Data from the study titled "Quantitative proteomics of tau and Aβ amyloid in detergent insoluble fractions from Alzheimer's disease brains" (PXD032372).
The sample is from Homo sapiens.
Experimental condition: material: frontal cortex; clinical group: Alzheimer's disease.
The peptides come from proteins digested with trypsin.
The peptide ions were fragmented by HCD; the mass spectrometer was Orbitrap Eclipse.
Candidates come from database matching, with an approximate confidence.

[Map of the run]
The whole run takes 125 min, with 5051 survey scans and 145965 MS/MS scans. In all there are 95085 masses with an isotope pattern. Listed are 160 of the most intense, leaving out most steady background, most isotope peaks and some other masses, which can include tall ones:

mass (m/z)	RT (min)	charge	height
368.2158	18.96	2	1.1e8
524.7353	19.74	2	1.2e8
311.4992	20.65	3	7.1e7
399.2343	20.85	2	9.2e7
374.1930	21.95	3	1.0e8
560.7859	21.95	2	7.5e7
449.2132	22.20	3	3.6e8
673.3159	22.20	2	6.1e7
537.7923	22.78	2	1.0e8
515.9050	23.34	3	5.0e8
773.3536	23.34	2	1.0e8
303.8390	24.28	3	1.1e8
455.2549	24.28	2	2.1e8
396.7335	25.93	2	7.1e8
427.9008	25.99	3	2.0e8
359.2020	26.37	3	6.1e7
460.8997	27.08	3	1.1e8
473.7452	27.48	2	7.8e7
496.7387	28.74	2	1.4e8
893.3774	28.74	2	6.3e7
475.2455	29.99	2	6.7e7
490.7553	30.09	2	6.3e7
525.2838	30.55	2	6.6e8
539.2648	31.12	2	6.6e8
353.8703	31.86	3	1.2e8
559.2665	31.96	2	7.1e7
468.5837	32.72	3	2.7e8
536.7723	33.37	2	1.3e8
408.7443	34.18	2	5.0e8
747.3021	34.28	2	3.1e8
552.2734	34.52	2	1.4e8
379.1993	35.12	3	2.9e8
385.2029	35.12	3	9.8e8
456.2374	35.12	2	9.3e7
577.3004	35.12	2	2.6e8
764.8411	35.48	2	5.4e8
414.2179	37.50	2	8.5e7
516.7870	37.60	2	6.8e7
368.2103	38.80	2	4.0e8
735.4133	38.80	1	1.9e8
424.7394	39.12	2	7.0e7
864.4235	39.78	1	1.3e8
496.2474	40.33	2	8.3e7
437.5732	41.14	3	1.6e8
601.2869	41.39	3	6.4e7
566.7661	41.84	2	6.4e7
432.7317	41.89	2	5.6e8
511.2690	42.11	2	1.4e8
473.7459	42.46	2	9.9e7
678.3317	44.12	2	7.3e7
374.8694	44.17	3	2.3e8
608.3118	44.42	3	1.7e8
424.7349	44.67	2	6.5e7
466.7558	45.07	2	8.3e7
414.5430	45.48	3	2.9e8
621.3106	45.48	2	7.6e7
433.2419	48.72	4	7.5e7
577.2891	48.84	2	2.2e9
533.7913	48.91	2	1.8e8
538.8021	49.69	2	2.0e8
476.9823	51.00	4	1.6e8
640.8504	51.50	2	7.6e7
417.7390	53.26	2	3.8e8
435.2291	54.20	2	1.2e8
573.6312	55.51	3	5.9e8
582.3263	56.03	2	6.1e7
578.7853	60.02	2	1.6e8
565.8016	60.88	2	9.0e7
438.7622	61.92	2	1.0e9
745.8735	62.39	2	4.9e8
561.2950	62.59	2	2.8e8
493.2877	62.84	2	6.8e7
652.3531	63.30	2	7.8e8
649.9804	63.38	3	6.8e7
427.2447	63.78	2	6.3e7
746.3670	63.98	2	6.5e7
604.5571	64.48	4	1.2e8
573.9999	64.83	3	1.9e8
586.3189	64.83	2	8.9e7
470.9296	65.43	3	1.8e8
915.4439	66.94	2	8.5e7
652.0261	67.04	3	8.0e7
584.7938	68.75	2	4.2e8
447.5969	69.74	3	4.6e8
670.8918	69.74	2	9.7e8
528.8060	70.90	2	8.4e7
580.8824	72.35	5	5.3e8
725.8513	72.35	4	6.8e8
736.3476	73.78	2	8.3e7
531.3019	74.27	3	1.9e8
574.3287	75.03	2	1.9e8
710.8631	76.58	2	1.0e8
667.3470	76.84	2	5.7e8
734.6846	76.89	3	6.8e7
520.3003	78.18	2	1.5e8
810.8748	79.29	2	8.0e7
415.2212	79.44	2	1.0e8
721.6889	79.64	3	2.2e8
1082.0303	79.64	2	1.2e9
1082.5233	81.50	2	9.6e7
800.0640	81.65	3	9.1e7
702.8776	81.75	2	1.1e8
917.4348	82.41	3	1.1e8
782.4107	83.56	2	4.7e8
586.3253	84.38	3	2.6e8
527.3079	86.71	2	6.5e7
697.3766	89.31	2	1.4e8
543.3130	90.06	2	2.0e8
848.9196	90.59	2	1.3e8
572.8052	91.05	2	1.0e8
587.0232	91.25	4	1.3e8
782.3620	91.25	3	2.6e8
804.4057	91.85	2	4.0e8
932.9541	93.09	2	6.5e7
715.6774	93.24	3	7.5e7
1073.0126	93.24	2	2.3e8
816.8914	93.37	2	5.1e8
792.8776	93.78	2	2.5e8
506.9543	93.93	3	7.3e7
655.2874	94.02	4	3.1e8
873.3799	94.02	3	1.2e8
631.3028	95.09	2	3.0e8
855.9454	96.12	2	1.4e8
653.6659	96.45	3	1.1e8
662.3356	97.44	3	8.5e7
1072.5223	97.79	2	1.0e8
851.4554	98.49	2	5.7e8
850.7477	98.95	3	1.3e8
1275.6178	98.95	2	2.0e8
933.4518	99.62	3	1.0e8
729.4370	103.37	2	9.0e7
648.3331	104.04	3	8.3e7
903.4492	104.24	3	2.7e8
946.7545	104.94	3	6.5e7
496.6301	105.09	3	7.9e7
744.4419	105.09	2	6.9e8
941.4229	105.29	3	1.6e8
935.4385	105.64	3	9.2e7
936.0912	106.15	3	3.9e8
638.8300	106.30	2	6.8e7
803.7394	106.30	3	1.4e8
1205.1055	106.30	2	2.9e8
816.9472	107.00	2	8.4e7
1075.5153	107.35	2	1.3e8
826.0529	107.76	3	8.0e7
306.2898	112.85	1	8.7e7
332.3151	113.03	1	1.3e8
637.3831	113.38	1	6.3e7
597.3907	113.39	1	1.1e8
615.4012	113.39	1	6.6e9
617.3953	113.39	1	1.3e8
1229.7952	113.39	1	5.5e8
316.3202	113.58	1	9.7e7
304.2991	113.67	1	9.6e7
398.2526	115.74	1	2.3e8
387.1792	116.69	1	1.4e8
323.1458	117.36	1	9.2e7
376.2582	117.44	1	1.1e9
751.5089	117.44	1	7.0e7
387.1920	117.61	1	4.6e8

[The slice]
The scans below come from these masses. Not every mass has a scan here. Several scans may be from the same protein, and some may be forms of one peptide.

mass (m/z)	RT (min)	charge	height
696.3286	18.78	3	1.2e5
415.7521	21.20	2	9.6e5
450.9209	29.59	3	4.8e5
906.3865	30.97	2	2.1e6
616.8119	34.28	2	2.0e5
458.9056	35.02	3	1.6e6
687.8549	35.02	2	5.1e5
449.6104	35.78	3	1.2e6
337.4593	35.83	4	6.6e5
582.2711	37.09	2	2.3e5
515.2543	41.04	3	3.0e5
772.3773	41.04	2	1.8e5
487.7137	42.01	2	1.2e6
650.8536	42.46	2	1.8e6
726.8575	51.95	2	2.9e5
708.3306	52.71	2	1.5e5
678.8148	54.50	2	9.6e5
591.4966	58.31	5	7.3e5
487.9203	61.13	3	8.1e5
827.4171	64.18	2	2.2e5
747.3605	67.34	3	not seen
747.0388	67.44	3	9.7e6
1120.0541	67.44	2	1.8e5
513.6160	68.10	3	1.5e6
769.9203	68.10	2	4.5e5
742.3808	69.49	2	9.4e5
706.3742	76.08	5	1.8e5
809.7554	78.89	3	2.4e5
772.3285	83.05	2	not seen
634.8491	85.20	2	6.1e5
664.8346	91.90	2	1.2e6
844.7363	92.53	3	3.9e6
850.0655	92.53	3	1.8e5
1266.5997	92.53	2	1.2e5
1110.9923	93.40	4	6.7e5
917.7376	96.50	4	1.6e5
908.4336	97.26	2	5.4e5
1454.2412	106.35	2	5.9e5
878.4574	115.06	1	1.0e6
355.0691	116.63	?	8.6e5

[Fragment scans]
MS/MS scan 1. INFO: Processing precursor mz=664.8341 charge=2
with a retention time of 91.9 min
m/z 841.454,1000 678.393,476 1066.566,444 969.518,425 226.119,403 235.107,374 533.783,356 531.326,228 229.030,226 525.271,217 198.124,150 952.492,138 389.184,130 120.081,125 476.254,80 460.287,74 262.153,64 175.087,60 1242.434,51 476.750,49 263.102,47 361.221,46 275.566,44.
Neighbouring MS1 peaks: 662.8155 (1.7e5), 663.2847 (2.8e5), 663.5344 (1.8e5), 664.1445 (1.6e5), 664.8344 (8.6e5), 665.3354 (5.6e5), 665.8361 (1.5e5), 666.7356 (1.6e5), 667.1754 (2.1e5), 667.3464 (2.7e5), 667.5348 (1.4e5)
Candidate peptides:
- DFPQYFAVVSR (prob. 99%)
Fragment annotation: imm(F) at 120.081; PQ-CO internal at 198.124; PQ internal at 226.119; a2 at 235.107; y2 at 262.153; b2 at 263.102; y3 at 361.221; PQY internal at 389.184; y4 at 460.287; y8-H2O^2 at 476.254; y8-NH3^2 at 476.750; y9-NH3^2 at 525.271; y5 at 531.326; y9^2 at 533.783; y6 at 678.393; y7 at 841.454; y8-NH3 at 952.492; y8 at 969.518; y9 at 1066.566

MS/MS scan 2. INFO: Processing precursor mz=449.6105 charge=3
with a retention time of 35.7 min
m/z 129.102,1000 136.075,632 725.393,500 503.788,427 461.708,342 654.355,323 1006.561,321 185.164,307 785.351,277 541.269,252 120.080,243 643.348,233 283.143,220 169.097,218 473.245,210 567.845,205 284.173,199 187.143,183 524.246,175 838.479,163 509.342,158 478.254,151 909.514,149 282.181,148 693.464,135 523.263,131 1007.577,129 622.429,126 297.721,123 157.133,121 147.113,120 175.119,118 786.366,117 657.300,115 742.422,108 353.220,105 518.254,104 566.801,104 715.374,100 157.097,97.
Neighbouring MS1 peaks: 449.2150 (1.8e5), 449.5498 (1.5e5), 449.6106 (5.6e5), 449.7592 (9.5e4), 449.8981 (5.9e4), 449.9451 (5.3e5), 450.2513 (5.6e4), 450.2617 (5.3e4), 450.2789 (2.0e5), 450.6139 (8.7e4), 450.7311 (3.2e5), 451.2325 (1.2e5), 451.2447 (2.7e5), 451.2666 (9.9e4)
Candidate peptides:
- VLKPAIALQEHK (prob. 99%)
Fragment annotation: y1-H2O at 129.102; y1 at 147.113; PA internal at 169.097; a2 at 185.164; PAI internal at 282.181; y2 at 284.173; PAIA internal at 353.220; y9^2 at 503.788; b5 at 509.342; y4-H2O at 523.263; y4-NH3 at 524.246; y4 at 541.269; b6 at 622.429; y5 at 654.355; b7 at 693.464; y6 at 725.393; y7 at 838.479; y8 at 909.514; y9 at 1006.561

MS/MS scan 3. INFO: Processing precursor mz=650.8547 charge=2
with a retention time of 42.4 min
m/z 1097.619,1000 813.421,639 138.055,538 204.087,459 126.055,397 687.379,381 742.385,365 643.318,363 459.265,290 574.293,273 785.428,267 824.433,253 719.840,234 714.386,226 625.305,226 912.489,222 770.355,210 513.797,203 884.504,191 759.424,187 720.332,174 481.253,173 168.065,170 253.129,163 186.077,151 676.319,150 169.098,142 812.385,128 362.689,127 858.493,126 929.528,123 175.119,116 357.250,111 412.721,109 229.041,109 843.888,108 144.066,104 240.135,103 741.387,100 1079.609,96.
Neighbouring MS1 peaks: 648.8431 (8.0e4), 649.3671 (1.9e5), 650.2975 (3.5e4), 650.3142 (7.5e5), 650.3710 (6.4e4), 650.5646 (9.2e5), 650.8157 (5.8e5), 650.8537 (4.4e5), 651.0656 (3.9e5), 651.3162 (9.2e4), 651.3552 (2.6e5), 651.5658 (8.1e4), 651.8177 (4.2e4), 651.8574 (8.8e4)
Candidate peptides:
- APAVTEATPLK plus O-linked sugar of composition HexNAc1 (+203.079 Da), site not determined (prob. 90%)
Fragment annotation: oxonium HexNAc fragment at 138.055; oxonium HexNAc fragment at 144.066; oxonium HexNAc-2H2O at 168.065; b2 at 169.098; oxonium HexNAc-H2O at 186.077; oxonium HexNAc at 204.087; b3 at 240.135; y3 at 357.250; y10^2 at 513.797; b8 at 741.387; y7 at 759.424; y8 at 858.493; y9 at 929.528; Y0 at 1097.619

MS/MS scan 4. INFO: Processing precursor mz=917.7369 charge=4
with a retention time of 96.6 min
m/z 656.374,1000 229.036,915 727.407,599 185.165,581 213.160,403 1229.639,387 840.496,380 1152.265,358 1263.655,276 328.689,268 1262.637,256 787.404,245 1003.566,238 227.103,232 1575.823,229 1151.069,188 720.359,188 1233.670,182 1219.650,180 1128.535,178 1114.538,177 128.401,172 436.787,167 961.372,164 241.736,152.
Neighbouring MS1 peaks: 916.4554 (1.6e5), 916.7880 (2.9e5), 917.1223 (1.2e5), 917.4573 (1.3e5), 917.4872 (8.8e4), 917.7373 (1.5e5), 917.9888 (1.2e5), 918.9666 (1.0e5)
Candidate peptides:
- IVISDFHLAKLEN(deam)GLIKEPC(cam)GTPEYLAPEVVGR selected as M+2 (prob. 60%)
Fragment annotation: a2 at 185.165; b2 at 213.160; EP internal at 227.103; y6^2 at 328.689; y6 at 656.374; y7 at 727.407; y8 at 840.496; y9 at 1003.566; y11 at 1229.639; y23-H2O^2 at 1262.637

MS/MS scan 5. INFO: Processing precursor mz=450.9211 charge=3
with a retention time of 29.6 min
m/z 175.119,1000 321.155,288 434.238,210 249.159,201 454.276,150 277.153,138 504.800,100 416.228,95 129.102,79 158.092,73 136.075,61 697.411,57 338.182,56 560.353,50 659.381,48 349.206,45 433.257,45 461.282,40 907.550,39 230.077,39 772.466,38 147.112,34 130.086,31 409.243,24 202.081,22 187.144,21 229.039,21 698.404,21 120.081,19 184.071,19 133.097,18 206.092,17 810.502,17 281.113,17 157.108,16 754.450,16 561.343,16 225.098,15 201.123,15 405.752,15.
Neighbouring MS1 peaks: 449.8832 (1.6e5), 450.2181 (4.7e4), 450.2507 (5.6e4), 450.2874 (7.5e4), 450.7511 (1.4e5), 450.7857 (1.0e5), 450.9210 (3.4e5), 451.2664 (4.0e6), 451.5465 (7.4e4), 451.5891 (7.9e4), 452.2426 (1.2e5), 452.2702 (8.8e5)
Candidate peptides:
- NDITPLHVASKR (prob. 99%)
Fragment annotation: y1-H2O at 157.108; y1-NH3 at 158.092; y1 at 175.119; a2 at 202.081; b2 at 230.077; y6^2 at 349.206; y7^2 at 405.752; y8^2 at 454.276; y4 at 461.282; y9^2 at 504.800; y5 at 560.353; y10^2 at 561.343; y6 at 697.411; y7 at 810.502; y8 at 907.550

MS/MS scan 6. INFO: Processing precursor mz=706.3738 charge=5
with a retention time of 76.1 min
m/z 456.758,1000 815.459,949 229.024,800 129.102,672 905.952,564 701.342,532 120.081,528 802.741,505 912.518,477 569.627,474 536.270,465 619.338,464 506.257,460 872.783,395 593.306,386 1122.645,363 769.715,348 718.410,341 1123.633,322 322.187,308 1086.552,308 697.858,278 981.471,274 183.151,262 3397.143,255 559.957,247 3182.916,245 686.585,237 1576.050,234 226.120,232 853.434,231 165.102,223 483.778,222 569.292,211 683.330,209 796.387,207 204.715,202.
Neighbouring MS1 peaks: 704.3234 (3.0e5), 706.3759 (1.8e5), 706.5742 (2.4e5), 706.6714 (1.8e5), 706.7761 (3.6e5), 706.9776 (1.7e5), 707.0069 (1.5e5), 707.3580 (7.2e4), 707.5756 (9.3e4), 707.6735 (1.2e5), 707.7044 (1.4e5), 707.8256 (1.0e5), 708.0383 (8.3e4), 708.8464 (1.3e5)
Candidate peptides:
- SEKTPSAPQSAESTGPKPLFHEVPIPPVITETR (prob. 90%)
Fragment annotation: imm(F) at 120.081; PQ internal at 226.120; y8^2 at 456.758; y4 at 506.257; y5 at 619.338; b7-H2O at 683.330; b7 at 701.342; y6 at 718.410; b22^3 at 769.715; b23^3 at 802.741; y7 at 815.459; b25^3 at 872.783; y8 at 912.518; y10 at 1122.645

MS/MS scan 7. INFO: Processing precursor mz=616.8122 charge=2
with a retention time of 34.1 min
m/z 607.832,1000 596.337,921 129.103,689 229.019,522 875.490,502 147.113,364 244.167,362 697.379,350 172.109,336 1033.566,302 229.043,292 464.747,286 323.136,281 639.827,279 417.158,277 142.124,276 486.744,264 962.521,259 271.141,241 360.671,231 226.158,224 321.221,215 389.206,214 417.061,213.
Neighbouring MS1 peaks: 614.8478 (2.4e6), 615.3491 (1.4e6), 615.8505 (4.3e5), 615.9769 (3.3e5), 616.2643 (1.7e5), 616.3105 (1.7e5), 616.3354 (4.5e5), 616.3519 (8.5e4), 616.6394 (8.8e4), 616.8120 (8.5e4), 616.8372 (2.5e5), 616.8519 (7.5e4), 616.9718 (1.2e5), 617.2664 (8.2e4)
Candidate peptides:
- SSITM(ox)TPPASPK (prob. 90%)
Fragment annotation: y1-H2O at 129.103; y1 at 147.113; y2 at 244.167; b4 at 389.206; y6 at 596.337; y7 at 697.379

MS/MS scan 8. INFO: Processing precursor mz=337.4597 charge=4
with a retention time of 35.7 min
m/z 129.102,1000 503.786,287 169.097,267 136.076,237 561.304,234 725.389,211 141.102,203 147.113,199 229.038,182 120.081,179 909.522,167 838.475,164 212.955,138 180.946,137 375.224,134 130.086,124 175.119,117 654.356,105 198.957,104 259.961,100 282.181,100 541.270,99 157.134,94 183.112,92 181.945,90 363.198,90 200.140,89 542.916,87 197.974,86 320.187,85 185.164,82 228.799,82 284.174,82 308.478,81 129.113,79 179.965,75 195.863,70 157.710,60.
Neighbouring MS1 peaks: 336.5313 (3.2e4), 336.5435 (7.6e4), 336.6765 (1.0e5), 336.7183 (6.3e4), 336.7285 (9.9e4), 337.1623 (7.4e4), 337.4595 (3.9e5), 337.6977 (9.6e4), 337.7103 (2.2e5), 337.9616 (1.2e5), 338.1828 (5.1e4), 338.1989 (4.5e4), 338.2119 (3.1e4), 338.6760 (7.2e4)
Same neutral mass as scan 2, at another charge and at about the same time. Recurring here: that scan's y1, y2, y4, y5, y6, y7, y8 and y9^2.
Candidate peptides:
- VLKPAIALQEHK (prob. 99%)
Fragment annotation: y1-H2O at 129.102; y1-NH3 at 130.086; y1 at 147.113; a2 at 185.164; PAI internal at 282.181; y2 at 284.174; y6^2 at 363.198; y9^2 at 503.786; y4 at 541.270; y5 at 654.356; y6 at 725.389; y7 at 838.475; y8 at 909.522

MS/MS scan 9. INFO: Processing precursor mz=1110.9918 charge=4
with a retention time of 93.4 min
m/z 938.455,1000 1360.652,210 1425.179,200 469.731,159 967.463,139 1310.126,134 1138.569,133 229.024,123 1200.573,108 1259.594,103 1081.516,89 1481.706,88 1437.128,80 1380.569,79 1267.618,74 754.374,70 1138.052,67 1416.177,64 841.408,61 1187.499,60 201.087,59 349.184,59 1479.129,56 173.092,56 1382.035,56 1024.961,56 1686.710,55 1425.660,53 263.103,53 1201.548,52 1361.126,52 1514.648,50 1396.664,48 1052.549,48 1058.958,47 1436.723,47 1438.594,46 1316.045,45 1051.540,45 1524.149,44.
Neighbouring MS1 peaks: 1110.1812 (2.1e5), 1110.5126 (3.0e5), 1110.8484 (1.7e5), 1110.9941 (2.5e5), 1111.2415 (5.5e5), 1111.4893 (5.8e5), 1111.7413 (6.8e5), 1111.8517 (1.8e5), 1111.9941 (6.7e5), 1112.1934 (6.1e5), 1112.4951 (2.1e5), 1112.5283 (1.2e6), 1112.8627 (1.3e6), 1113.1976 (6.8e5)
Candidate peptides:
- DFLPEKHDAFPC(cam)SEEQGQQEEEELTAEESLPSYLESSR (prob. 90%)
Fragment annotation: TA internal at 173.092; AE internal at 201.087; b2 at 263.103; y3 at 349.184; y8^2 at 469.731; y6 at 754.374; y7 at 841.408; y8 at 938.455; y9 at 1051.540; y9 M+1 at 1052.549; y10 at 1138.569; b10 at 1200.573; y11 at 1267.618; b22^2 at 1316.045; b23^2 at 1380.569; y12 at 1396.664; b24^2 at 1437.128; b25-NH3^2 at 1479.129; b26-NH3^2 at 1514.648; b29-H2O^2 at 1686.710

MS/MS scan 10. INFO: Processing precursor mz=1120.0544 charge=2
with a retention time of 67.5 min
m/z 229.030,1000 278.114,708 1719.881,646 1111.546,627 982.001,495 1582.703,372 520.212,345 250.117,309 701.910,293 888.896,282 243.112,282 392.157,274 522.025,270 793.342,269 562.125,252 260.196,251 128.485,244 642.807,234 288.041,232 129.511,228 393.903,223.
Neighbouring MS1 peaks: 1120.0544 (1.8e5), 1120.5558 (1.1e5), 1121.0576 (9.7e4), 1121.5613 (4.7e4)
Candidate peptides:
- NYNQPSEVTDRYDLGQVIK (prob. 90%)
Fragment annotation: a2 at 250.117; y2 at 260.196; b2 at 278.114; b3 at 392.157; b4 at 520.212; precursor-NH3^2 at 1111.546; b13 at 1582.703; y15 at 1719.881

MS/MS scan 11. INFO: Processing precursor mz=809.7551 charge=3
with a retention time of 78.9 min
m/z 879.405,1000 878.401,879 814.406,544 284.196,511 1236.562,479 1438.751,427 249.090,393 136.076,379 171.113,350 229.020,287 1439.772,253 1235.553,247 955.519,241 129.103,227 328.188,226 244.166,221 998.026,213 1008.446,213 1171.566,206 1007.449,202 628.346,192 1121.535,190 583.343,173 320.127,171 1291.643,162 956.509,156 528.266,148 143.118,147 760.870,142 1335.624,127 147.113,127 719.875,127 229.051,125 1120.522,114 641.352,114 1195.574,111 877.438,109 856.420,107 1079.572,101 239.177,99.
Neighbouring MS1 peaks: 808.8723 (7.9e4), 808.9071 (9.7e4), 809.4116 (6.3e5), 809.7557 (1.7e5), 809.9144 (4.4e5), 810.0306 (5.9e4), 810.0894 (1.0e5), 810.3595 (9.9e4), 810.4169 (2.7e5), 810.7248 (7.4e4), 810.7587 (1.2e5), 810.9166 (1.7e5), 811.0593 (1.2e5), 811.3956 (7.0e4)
Candidate peptides:
- M(ox)TAILQTDVPEEKPFQPELPK (prob. 90%)
Fragment annotation: y1-H2O at 129.103; y1 at 147.113; y2 at 244.166; b2 at 249.090; b3 at 320.127; y5 at 583.343; y12^2 at 719.875; y15^2 at 877.438; y8 at 955.519; y17^2 at 998.026; y12 at 1438.751
Likely interfering peptide: AVLVDLEPGTM(ox)DSVR (2+), giving b2 at 171.113; b3 at 284.196; y8 at 878.401; y9 at 1007.449; y10 at 1120.522; y11 at 1235.553

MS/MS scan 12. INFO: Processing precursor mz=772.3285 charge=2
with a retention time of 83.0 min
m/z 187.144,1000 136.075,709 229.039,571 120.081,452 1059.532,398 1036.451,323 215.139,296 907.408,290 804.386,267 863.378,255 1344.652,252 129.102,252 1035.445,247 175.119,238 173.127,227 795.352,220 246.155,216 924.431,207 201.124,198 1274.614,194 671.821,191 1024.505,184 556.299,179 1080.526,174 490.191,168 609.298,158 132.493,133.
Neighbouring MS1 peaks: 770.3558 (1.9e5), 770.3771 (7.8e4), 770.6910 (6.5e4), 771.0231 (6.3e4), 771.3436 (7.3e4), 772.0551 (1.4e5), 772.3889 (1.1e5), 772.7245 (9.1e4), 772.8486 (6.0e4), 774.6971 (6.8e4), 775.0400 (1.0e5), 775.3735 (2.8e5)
Candidate peptides: no peptide assigned

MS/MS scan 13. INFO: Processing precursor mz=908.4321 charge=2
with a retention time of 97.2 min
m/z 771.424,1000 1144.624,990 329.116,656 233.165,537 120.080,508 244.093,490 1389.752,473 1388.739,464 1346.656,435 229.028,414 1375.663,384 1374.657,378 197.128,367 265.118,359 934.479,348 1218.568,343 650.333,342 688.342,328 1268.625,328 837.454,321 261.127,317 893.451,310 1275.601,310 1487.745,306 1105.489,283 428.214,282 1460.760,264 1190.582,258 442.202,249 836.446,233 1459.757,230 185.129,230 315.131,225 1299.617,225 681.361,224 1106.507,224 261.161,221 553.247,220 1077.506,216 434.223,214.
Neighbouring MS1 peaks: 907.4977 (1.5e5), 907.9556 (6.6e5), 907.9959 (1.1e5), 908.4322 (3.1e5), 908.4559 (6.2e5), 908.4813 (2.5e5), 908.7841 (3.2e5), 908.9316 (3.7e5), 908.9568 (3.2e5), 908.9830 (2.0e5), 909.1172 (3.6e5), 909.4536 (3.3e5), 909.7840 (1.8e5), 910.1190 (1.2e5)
Candidate peptides:
- YGRPVDC(cam)WAIGVIM(ox)Y (prob. 90%)
Fragment annotation: y2-CH4SO at 265.118; y2 at 329.116; y3 at 442.202; b9^2 at 553.247; b6 at 688.342; b9 at 1105.489; a10 at 1190.582; b10 at 1218.568; b11 at 1275.601; b12 at 1374.657; y12-CH4SO at 1375.663; a13 at 1459.757; a13 M+1 at 1460.760; b13 at 1487.745

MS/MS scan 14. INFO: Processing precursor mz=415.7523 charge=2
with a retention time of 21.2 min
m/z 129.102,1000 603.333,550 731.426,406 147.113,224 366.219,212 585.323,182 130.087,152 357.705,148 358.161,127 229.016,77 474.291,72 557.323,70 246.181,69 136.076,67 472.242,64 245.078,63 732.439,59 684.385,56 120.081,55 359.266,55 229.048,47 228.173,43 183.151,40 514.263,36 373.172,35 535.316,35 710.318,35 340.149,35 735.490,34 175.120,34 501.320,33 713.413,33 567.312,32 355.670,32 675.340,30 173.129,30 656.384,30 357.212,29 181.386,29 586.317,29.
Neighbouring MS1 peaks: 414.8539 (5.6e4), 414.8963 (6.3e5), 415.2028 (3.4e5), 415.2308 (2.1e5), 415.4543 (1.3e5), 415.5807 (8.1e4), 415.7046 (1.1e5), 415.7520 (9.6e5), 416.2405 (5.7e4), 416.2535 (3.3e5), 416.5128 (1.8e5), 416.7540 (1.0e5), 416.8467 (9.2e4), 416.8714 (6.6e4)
Candidate peptides:
- VKEDLVK (prob. 99%)
Fragment annotation: y1-H2O at 129.102; y1-NH3 at 130.087; y1 at 147.113; b2 at 228.173; ED internal at 245.078; y2 at 246.181; EDL-H2O internal at 340.149; b3 at 357.212; y6-NH3^2 at 357.705; EDL internal at 358.161; y3 at 359.266; y6^2 at 366.219; KED internal at 373.172; b4 at 472.242; y4 at 474.291; b5-H2O at 567.312; b5 at 585.323; y5-NH3 at 586.317; y5 at 603.333; b6 at 684.385; y6-H2O at 713.413; y6 at 731.426

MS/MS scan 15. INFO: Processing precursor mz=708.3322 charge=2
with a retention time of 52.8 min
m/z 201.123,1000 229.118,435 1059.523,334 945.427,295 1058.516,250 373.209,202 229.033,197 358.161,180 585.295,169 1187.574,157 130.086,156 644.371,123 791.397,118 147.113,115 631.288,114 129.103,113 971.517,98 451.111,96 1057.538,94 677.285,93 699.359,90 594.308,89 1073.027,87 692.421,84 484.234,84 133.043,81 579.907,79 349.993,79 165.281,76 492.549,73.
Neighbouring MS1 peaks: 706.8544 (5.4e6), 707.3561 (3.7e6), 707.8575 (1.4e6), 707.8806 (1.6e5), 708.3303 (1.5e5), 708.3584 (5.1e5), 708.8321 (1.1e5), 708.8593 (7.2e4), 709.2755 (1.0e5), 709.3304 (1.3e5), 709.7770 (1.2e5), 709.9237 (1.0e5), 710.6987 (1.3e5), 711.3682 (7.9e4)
Candidate peptides:
- DLEINAEEEPEK (prob. 99%)
Fragment annotation: y1-H2O at 129.103; y1-NH3 at 130.086; y1 at 147.113; a2 at 201.123; b2 at 229.118; b3 at 358.161; y3 at 373.209; y4-H2O at 484.234; b5 at 585.295; y5 at 631.288; y8 at 945.427; y9 at 1058.516

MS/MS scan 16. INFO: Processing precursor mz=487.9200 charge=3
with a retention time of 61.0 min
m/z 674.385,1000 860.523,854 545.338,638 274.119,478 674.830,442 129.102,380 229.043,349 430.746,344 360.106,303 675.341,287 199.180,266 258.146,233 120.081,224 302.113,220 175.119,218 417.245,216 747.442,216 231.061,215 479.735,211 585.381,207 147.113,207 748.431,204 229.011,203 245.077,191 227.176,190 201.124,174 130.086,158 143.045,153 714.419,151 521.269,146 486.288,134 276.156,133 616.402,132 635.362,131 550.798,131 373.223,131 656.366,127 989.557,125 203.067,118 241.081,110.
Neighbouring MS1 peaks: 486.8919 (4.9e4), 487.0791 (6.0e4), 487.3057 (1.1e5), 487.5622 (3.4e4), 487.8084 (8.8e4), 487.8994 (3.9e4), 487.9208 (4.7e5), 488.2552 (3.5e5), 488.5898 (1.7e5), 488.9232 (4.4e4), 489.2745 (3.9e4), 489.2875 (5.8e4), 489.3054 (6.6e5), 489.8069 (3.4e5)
Candidate peptides:
- IDDEEPFKIVEK (prob. 99%)
Fragment annotation: imm(F) at 120.081; y1-H2O at 129.102; y1-NH3 at 130.086; y1 at 147.113; a2 at 201.124; y2-H2O at 258.146; y2 at 276.156; DDE internal at 360.106; PFK internal at 373.223; y8-H2O^2 at 486.288; y9-H2O^2 at 550.798; y5 at 616.402; y11^2 at 674.830; PFKIVE internal at 714.419; y7 at 860.523; y8 at 989.557

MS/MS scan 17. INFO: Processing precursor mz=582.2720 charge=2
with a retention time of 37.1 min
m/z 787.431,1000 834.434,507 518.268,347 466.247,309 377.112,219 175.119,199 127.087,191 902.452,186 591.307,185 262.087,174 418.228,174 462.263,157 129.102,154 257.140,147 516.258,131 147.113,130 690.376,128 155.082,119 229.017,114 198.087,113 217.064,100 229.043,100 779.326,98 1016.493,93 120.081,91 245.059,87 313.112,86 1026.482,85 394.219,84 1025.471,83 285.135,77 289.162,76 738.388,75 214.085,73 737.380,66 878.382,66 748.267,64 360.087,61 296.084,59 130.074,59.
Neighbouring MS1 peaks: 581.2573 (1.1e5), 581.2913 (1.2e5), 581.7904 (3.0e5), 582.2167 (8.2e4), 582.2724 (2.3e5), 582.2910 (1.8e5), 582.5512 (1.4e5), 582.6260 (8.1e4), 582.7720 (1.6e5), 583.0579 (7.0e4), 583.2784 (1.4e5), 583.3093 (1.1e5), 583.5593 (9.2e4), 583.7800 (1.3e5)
Candidate peptides:
- M(ox)NDPVESSLR (prob. 99%)
Fragment annotation: y1 at 175.119; b2-CH4SO at 198.087; b2-NH3 at 245.059; b2 at 262.087; b3-CH4SO at 313.112; b3-NH3 at 360.087; b3 at 377.112; y7^2 at 394.219; y4 at 462.263; y5 at 591.307; y6 at 690.376; y7 at 787.431; y8 at 902.452; y9 at 1016.493

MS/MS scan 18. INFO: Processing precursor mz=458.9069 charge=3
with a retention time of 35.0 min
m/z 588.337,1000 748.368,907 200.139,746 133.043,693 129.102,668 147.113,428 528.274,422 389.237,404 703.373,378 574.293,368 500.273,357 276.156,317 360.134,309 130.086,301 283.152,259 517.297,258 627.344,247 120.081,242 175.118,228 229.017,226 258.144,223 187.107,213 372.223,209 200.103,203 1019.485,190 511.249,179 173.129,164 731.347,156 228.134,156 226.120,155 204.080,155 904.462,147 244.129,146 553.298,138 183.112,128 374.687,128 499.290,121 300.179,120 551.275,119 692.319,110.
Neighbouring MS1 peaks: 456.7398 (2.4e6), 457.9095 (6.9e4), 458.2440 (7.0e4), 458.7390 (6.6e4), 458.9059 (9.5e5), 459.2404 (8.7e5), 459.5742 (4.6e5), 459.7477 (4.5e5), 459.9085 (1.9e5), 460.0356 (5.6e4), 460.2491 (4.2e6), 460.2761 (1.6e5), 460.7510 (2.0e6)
Candidate peptides:
- NIKDGVC(cam)AQIEK (prob. 99%)
Fragment annotation: y1-H2O at 129.102; y1-NH3 at 130.086; imm(C(cam)) at 133.043; y1 at 147.113; AQ internal at 200.103; a2 at 200.139; b2 at 228.134; KD internal at 244.129; y2-H2O at 258.144; y2 at 276.156; C(cam)AQ internal at 360.134; y6^2 at 374.687; y3 at 389.237; y4-H2O at 499.290; y4-NH3 at 500.273; b5-NH3 at 511.249; y4 at 517.297; b5 at 528.274; y10^2 at 574.293; y5 at 588.337; b6 at 627.344; y6-NH3 at 731.347; y6 at 748.368; y8 at 904.462; y9 at 1019.485

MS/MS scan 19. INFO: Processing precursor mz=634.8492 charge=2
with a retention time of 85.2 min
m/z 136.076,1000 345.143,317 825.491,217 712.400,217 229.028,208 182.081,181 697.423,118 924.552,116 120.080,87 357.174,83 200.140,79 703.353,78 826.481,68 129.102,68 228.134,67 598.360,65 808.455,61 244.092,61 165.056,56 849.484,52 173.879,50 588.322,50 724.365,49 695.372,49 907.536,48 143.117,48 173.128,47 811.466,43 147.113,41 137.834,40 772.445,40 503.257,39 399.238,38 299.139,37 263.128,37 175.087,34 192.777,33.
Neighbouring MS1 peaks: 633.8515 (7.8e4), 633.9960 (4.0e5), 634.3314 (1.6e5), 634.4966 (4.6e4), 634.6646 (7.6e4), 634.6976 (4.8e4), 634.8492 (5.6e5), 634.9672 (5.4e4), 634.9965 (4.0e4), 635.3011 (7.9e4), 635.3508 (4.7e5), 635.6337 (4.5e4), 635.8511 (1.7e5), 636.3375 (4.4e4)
Candidate peptides:
- NLKLENLVYY (prob. 99%)
Fragment annotation: imm(Y) at 136.076; y1 at 182.081; a2 at 200.140; b2 at 228.134; EN internal at 244.092; y2 at 345.143; LEN internal at 357.174; b5 at 598.360; b6-NH3 at 695.372; b6 at 712.400; b7-NH3 at 808.455; b7 at 825.491; b8-NH3 at 907.536; b8 at 924.552

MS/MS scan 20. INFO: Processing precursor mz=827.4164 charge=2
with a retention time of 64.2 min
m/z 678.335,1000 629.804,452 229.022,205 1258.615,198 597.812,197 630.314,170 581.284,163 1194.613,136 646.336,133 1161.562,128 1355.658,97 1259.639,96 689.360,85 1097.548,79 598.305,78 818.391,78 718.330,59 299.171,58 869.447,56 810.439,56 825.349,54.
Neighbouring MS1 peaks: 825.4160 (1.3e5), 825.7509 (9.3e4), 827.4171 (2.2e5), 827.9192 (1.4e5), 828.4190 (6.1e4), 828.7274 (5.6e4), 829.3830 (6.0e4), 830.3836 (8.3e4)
Candidate peptides:
- LANPPPM(ox)VEGEGLASR (prob. 90%)
Fragment annotation: b3 at 299.171; y11^2 at 581.284; y12-CH4SO^2 at 597.812; y12^2 at 629.804; y13-CH4SO^2 at 646.336; y13^2 at 678.335; y7 at 689.360; y8 at 818.391; y11 at 1161.562; y12-CH4SO at 1194.613; y12 at 1258.615; y13 at 1355.658

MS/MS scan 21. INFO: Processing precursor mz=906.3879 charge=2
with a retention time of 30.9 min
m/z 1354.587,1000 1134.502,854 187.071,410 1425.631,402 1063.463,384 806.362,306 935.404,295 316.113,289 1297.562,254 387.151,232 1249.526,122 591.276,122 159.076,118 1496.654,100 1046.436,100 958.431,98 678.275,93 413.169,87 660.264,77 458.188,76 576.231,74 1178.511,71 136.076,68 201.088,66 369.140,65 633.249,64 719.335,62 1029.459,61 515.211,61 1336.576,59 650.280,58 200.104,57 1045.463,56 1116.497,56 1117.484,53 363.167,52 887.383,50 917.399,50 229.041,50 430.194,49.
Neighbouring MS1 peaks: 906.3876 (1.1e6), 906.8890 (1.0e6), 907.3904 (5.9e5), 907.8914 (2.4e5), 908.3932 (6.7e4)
Candidate peptides:
- GEEAAGYAQESQREEAS (prob. 99%)
Fragment annotation: imm(Y) at 136.076; a2 at 159.076; b2 at 187.071; AQ internal at 200.104; EA internal at 201.088; b3 at 316.113; YAQ internal at 363.167; b4-H2O at 369.140; b4 at 387.151; a5 at 430.194; b5 at 458.188; b6 at 515.211; y5 at 591.276; a7 at 650.280; b7-H2O at 660.264; b7 at 678.275; y6 at 719.335; y7 at 806.362; y8-H2O at 917.399; y8 at 935.404; y9-H2O at 1045.463; y9-NH3 at 1046.436; y9 at 1063.463; y10-H2O at 1116.497; y10-NH3 at 1117.484; y10 at 1134.502; y11 at 1297.562; y12-H2O at 1336.576; y12 at 1354.587; y13 at 1425.631; y14 at 1496.654

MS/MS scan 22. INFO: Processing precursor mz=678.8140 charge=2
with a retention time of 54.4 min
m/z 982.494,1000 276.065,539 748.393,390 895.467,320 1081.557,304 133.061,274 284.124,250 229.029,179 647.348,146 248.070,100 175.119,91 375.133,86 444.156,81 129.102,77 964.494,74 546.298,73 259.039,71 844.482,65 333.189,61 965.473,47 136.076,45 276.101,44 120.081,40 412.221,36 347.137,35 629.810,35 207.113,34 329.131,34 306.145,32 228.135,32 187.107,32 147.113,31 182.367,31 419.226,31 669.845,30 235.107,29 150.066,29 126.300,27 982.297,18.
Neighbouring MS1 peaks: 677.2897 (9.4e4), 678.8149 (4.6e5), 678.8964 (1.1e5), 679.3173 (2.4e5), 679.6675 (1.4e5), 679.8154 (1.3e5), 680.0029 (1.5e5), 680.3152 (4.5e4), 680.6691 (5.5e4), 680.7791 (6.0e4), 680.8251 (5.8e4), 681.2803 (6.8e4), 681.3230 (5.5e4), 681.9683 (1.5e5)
Candidate peptides:
- DC(cam)VSFTTNVSAR (prob. 99%)
Fragment annotation: imm(F) at 120.081; y1 at 175.119; VS internal at 187.107; SF-CO internal at 207.113; SF internal at 235.107; a2 at 248.070; b2 at 276.065; y3 at 333.189; a3 at 347.137; b3 at 375.133; b4-H2O at 444.156; y5 at 546.298; y6 at 647.348; y7 at 748.393; y8 at 895.467; y9-H2O at 964.494; y9-NH3 at 965.473; y9 at 982.494; y10 at 1081.557

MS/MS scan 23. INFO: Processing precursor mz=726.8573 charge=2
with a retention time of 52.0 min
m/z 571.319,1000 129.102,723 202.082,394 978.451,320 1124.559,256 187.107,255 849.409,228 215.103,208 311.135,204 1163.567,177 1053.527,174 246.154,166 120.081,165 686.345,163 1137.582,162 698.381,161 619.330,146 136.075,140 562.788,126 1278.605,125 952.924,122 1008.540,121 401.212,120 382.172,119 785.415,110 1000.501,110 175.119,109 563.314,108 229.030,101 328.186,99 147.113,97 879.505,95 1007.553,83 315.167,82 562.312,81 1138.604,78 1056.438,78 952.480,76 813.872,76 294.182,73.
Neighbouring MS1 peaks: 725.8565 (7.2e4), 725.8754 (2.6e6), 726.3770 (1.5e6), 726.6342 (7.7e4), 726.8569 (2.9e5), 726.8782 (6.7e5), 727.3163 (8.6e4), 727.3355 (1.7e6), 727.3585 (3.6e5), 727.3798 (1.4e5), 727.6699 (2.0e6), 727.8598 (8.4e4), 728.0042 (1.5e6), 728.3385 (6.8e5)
Candidate peptides:
- (pyro)-QQAAASQSPSLPER (prob. 99%)
Fragment annotation: y1 at 175.119; b3 at 311.135; b4 at 382.172; y3 at 401.212; y11-H2O^2 at 562.788; y6 at 698.381; y7 at 785.415; y9 at 1000.501; y10-H2O at 1053.527; y11-H2O at 1124.559; b13 at 1278.605
Likely interfering peptide: KFYDANYDGKEYDPVEAR (3+), giving y2 at 246.154; y5 at 571.319; y6 at 686.345; y7 at 849.409; y8 at 978.451; y10 at 1163.567

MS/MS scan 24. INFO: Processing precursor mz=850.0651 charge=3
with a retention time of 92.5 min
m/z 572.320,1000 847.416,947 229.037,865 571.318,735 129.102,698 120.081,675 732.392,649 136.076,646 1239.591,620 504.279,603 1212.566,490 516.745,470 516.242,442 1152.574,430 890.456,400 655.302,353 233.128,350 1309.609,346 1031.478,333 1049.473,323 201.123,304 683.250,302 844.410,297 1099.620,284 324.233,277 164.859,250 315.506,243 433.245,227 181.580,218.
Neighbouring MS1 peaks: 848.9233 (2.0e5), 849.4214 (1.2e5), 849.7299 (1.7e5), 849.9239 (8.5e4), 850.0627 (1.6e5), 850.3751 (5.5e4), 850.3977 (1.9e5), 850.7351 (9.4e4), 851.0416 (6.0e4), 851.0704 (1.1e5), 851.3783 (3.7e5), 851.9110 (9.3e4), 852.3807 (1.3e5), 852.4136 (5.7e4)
Candidate peptides:
- KILAGDYEFDSPYW(ox)DDISQAAK (prob. 35%)
Fragment annotation: imm(F) at 120.081; y1-H2O at 129.102; imm(Y) at 136.076; y2-NH3 at 201.123; y5 at 504.279; y9-H2O^2 at 516.242; y9-NH3^2 at 516.745; y11^2 at 655.302; y7 at 732.392; y8 at 847.416; b8 at 890.456; y9-H2O at 1031.478; y9 at 1049.473; b10 at 1152.574; y10 at 1212.566; b11 at 1239.591; y11 at 1309.609

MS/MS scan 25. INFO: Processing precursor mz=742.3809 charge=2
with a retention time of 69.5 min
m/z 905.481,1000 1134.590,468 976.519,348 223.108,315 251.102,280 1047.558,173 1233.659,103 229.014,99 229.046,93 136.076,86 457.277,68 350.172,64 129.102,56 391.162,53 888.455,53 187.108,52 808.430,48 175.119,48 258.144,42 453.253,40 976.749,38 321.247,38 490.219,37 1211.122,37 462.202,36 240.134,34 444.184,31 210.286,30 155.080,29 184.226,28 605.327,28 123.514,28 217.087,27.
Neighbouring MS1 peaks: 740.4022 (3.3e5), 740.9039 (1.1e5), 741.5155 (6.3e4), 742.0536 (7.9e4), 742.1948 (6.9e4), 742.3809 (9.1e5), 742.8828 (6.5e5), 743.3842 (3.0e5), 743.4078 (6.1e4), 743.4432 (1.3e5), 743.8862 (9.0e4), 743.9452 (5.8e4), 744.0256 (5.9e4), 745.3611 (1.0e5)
Candidate peptides:
- SYVSAAPSAFQSLR (prob. 99%)
Fragment annotation: imm(Y) at 136.076; y1 at 175.119; VS internal at 187.108; a2 at 223.108; AAP internal at 240.134; b2 at 251.102; VSA internal at 258.144; b3 at 350.172; y7 at 808.430; y8-NH3 at 888.455; y8 at 905.481; y9 at 976.519; y10 at 1047.558; y11 at 1134.590; y12 at 1233.659

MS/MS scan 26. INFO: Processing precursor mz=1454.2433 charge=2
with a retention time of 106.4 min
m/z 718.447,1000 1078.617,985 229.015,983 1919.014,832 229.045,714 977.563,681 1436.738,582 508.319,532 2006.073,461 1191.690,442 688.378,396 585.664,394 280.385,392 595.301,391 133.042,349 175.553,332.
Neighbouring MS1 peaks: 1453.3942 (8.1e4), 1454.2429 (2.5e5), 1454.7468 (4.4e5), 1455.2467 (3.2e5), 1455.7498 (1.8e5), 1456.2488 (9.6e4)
Candidate peptides:
- LLC(cam)SITGGTSPAQWEDITGTTPLTFIK (prob. 60%)
Fragment annotation: imm(C(cam)) at 133.042; y4 at 508.319; b6 at 688.378; y6 at 718.447; y9 at 977.563; y10 at 1078.617; y11 at 1191.690

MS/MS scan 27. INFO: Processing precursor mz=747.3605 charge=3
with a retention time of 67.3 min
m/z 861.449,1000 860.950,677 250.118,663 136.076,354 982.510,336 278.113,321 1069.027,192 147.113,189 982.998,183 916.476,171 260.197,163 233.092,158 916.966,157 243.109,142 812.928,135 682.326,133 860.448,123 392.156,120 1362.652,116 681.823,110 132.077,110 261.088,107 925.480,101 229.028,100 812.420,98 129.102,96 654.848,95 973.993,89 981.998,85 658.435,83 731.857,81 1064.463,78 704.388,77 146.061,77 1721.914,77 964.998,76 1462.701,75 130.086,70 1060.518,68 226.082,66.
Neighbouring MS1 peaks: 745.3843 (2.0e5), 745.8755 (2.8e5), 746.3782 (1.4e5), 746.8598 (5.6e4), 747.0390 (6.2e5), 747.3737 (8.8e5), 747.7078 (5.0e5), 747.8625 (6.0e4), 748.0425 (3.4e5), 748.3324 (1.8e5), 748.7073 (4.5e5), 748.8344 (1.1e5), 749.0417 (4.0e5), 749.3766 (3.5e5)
Relative to scan 10, this peptide measures about 0.97 Da heavier. The peaks in common include that scan's b2, b3 and y2.
Candidate peptides:
- NYNQPSEVTDRYDLGQ(deam)VIK (prob. 80%)
Fragment annotation: y1-H2O at 129.102; y1-NH3 at 130.086; imm(Y) at 136.076; y1 at 147.113; NQ internal at 243.109; a2 at 250.118; y2 at 260.197; b2-NH3 at 261.088; b2 at 278.113; b3 at 392.156; y11^2 at 654.848; y12^2 at 704.388; y14^2 at 812.420; y14^2 M+1 at 812.928; y15^2 at 860.950; y15^2 M+1 at 861.449; y16-NH3^2 at 916.476; y17^2 at 981.998

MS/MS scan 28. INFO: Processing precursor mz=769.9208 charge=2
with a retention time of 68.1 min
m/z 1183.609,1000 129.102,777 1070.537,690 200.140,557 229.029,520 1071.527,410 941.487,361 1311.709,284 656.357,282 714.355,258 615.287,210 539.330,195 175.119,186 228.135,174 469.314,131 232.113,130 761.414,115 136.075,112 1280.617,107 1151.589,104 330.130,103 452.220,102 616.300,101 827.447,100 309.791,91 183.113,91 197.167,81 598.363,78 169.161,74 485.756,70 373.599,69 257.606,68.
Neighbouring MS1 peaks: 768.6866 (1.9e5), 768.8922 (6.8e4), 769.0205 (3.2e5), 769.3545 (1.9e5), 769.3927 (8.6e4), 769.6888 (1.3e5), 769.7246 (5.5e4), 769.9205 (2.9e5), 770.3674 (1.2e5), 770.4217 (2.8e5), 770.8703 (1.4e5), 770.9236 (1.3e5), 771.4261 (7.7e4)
Against scan 19, this peptide measures about 270.14 Da heavier. Shared peaks include scan 19's b2 and b5. Shifted by that mass: that scan's y1 to 452.220 (y3 here), y2 to 615.287 (y4 here).
Candidate peptides:
- NLKLENLVYYNR (prob. 99%)
Fragment annotation: imm(Y) at 136.075; y1 at 175.119; a2 at 200.140; b2 at 228.135; y3 at 452.220; b4 at 469.314; b5 at 598.363; y4 at 615.287; y10^2 at 656.357; y5 at 714.355; precursor-NH3^2 at 761.414; y6 at 827.447; y7 at 941.487; y8 at 1070.537; y9 at 1183.609; y10 at 1311.709

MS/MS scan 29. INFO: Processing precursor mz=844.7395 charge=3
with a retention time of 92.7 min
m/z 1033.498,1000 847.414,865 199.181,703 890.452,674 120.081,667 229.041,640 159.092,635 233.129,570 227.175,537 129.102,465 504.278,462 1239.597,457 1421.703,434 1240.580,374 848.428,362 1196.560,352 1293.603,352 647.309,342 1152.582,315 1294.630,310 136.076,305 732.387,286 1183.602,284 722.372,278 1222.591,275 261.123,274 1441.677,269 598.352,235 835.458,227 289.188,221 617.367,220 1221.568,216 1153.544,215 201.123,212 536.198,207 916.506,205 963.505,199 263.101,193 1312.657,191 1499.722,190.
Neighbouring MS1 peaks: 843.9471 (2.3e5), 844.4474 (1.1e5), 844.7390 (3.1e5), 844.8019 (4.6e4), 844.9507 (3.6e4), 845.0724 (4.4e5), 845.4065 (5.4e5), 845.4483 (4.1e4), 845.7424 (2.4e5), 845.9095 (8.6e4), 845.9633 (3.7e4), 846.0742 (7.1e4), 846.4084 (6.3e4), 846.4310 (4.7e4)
Candidate peptides:
- KILAGDYEFDSPYWDDISQAAK (prob. 90%)
Fragment annotation: imm(F) at 120.081; y1-H2O at 129.102; imm(Y) at 136.076; imm(W) at 159.092; IL-CO internal at 199.181; y2-NH3 at 201.123; IL internal at 227.175; PY-CO internal at 233.129; PY internal at 261.123; FD internal at 263.101; y3 at 289.188; y5 at 504.278; b6 at 598.352; y6 at 617.367; y11^2 at 647.309; y7 at 732.387; y8 at 847.414; b8 at 890.452; y9 at 1033.498; y10 at 1196.560; b11-H2O at 1221.568; b11 at 1239.597; y11 at 1293.603; b13 at 1499.722

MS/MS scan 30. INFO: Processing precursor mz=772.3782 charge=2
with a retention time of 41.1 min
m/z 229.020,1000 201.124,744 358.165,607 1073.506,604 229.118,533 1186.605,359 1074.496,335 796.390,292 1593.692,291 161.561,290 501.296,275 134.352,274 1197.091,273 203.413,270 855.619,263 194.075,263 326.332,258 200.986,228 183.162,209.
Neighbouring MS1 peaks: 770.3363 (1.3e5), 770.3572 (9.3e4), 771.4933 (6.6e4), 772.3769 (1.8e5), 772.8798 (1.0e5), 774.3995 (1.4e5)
Against scan 15, this peptide measures about 128.09 Da heavier. Shared peaks include that scan's b2 and b3. Moved by the same mass: that scan's y3 to 501.296 (y4 here), y8 to 1073.506 (y9 here), y9 to 1186.605 (y10 here).
Candidate peptides:
- DLEINAEEEPEKK (prob. 90%)
Fragment annotation: a2 at 201.124; b2 at 229.118; b3 at 358.165; y4 at 501.296; y9 at 1073.506; y10 at 1186.605

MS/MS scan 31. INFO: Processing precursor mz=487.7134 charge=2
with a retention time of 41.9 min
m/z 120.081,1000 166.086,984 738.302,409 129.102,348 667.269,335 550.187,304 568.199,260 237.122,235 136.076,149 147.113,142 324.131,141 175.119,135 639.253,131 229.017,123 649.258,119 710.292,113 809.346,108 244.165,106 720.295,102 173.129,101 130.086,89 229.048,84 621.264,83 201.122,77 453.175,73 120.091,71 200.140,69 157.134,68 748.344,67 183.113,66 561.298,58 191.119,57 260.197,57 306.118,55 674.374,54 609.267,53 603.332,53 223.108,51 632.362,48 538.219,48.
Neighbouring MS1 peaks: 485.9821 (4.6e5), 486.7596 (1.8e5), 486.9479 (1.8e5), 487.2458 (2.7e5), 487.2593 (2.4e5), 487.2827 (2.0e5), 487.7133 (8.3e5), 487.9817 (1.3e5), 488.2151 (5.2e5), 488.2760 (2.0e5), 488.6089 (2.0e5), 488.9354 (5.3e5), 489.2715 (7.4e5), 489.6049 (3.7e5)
Candidate peptides:
- EGHEDVAAF (prob. 99%)
Fragment annotation: imm(F) at 120.081; y1 at 166.086; y2 at 237.122; b3-H2O at 306.118; b3 at 324.131; b4 at 453.175; b5-H2O at 550.187; b5 at 568.199; b6-H2O at 649.258; b6 at 667.269; b7-H2O at 720.295; b7 at 738.302; b8 at 809.346

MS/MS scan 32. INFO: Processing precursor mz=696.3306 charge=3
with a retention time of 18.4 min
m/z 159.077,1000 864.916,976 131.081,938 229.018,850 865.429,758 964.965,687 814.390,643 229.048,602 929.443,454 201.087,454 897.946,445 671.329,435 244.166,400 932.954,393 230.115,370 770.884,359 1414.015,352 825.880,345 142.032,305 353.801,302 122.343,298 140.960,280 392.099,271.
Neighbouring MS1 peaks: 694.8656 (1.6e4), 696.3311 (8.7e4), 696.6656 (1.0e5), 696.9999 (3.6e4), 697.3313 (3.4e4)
Candidate peptides:
- SAAETSAQHAEKDNQM(ox)KPK (prob. 90%)
Fragment annotation: a2 at 131.081; b2 at 159.077; AE internal at 201.087; b3 at 230.115; y2 at 244.166; y11^2 at 671.329; y13^2 at 770.884; y14^2 at 814.390; y15^2 at 864.916; y16^2 at 929.443; y17^2 at 964.965

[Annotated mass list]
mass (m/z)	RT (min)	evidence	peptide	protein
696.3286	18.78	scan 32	SAAETSAQHAEKDNQM(ox)KPK	ANK3
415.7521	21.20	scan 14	VKEDLVK	ANK3
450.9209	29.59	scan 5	NDITPLHVASKR	ANK3
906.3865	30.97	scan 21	GEEAAGYAQESQREEAS	CAMKV
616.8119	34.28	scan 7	SSITM(ox)TPPASPK	ANK3
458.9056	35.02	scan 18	NIKDGVC(cam)AQIEK	CAMKV
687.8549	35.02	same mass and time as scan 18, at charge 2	NIKDGVC(cam)AQIEK	CAMKV
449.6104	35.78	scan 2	VLKPAIALQEHK	ANK3
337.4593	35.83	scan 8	VLKPAIALQEHK	ANK3
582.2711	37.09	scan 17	M(ox)NDPVESSLR	ANK3
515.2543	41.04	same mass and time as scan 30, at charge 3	DLEINAEEEPEKK	ANK3
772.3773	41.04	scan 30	DLEINAEEEPEKK	ANK3
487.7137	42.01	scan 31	EGHEDVAAF	ANK3
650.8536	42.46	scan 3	APAVTEATPLK with O-linked sugar of composition HexNAc1 (+203.079 Da); the site is not settled	ANK3
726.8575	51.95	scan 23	(pyro)-QQAAASQSPSLPER	ANK3
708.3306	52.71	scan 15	DLEINAEEEPEK	ANK3
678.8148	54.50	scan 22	DC(cam)VSFTTNVSAR	ANK3
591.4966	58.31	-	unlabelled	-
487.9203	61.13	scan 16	IDDEEPFKIVEK	ANK3
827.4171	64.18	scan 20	LANPPPM(ox)VEGEGLASR	ANK3
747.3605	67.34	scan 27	NYNQPSEVTDRYDLGQ(deam)VIK (uncertain)	CAMKV, if the peptide is right
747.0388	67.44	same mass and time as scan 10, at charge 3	NYNQPSEVTDRYDLGQVIK	CAMKV
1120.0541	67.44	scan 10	NYNQPSEVTDRYDLGQVIK	CAMKV
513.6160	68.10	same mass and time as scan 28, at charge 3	NLKLENLVYYNR	CAMKV
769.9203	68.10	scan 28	NLKLENLVYYNR	CAMKV
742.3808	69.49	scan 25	SYVSAAPSAFQSLR	ANK3
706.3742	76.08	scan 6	SEKTPSAPQSAESTGPKPLFHEVPIPPVITETR	ANK3
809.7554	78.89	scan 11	M(ox)TAILQTDVPEEKPFQPELPK	ANK3
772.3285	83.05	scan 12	unlabelled	-
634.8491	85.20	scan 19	NLKLENLVYY	CAMKV
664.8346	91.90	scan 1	DFPQYFAVVSR	ANK3 (or a close relative)
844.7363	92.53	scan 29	KILAGDYEFDSPYWDDISQAAK	CAMKV
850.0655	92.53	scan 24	KILAGDYEFDSPYW(ox)DDISQAAK (only a guess)	CAMKV, if the peptide is right
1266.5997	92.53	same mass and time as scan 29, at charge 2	KILAGDYEFDSPYWDDISQAAK	CAMKV
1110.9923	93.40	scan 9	DFLPEKHDAFPC(cam)SEEQGQQEEEELTAEESLPSYLESSR	ANK3
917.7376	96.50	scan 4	IVISDFHLAKLEN(deam)GLIKEPC(cam)GTPEYLAPEVVGR selected as M+2 (uncertain)	CAMKV, if the peptide is right
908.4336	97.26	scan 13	YGRPVDC(cam)WAIGVIM(ox)Y	CAMKV
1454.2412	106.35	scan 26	LLC(cam)SITGGTSPAQWEDITGTTPLTFIK (uncertain)	ANK3, if the peptide is right
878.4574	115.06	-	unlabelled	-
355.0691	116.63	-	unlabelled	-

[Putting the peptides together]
- Scans 1, 2, 3, 5, 6, 7, 8, 9, 11, 14, 15, 16, 17, 20, 22, 23, 25, 30, 31 and 32: 19 peptides of Ankyrin-3 (ANK3, Q12955). These scans cover residues 13-25, 267-278, 542-550, 1030-1045, 1129-1139, 1271-1282, 1320-1329, 1602-1612, 1637-1648, 1780-1793, 1915-1935, 1939-1957, 2002-2015, 2067-2078, 2134-2166, 2307-2325 and 2374-2411 of its 4377 residues. 1 of the peptides could also come from a close relative. Scan 26 may belong here too.
- Scans 10, 13, 18, 19, 21, 28 and 29: 7 peptides of CaM kinase-like vesicle-associated protein (CAMKV, Q8NCB2). These scans cover residues 13-31, 145-156, 197-211, 239-260, 295-306 and 485-501 of its 501 residues. Scans 4, 24 and 27 may belong here too.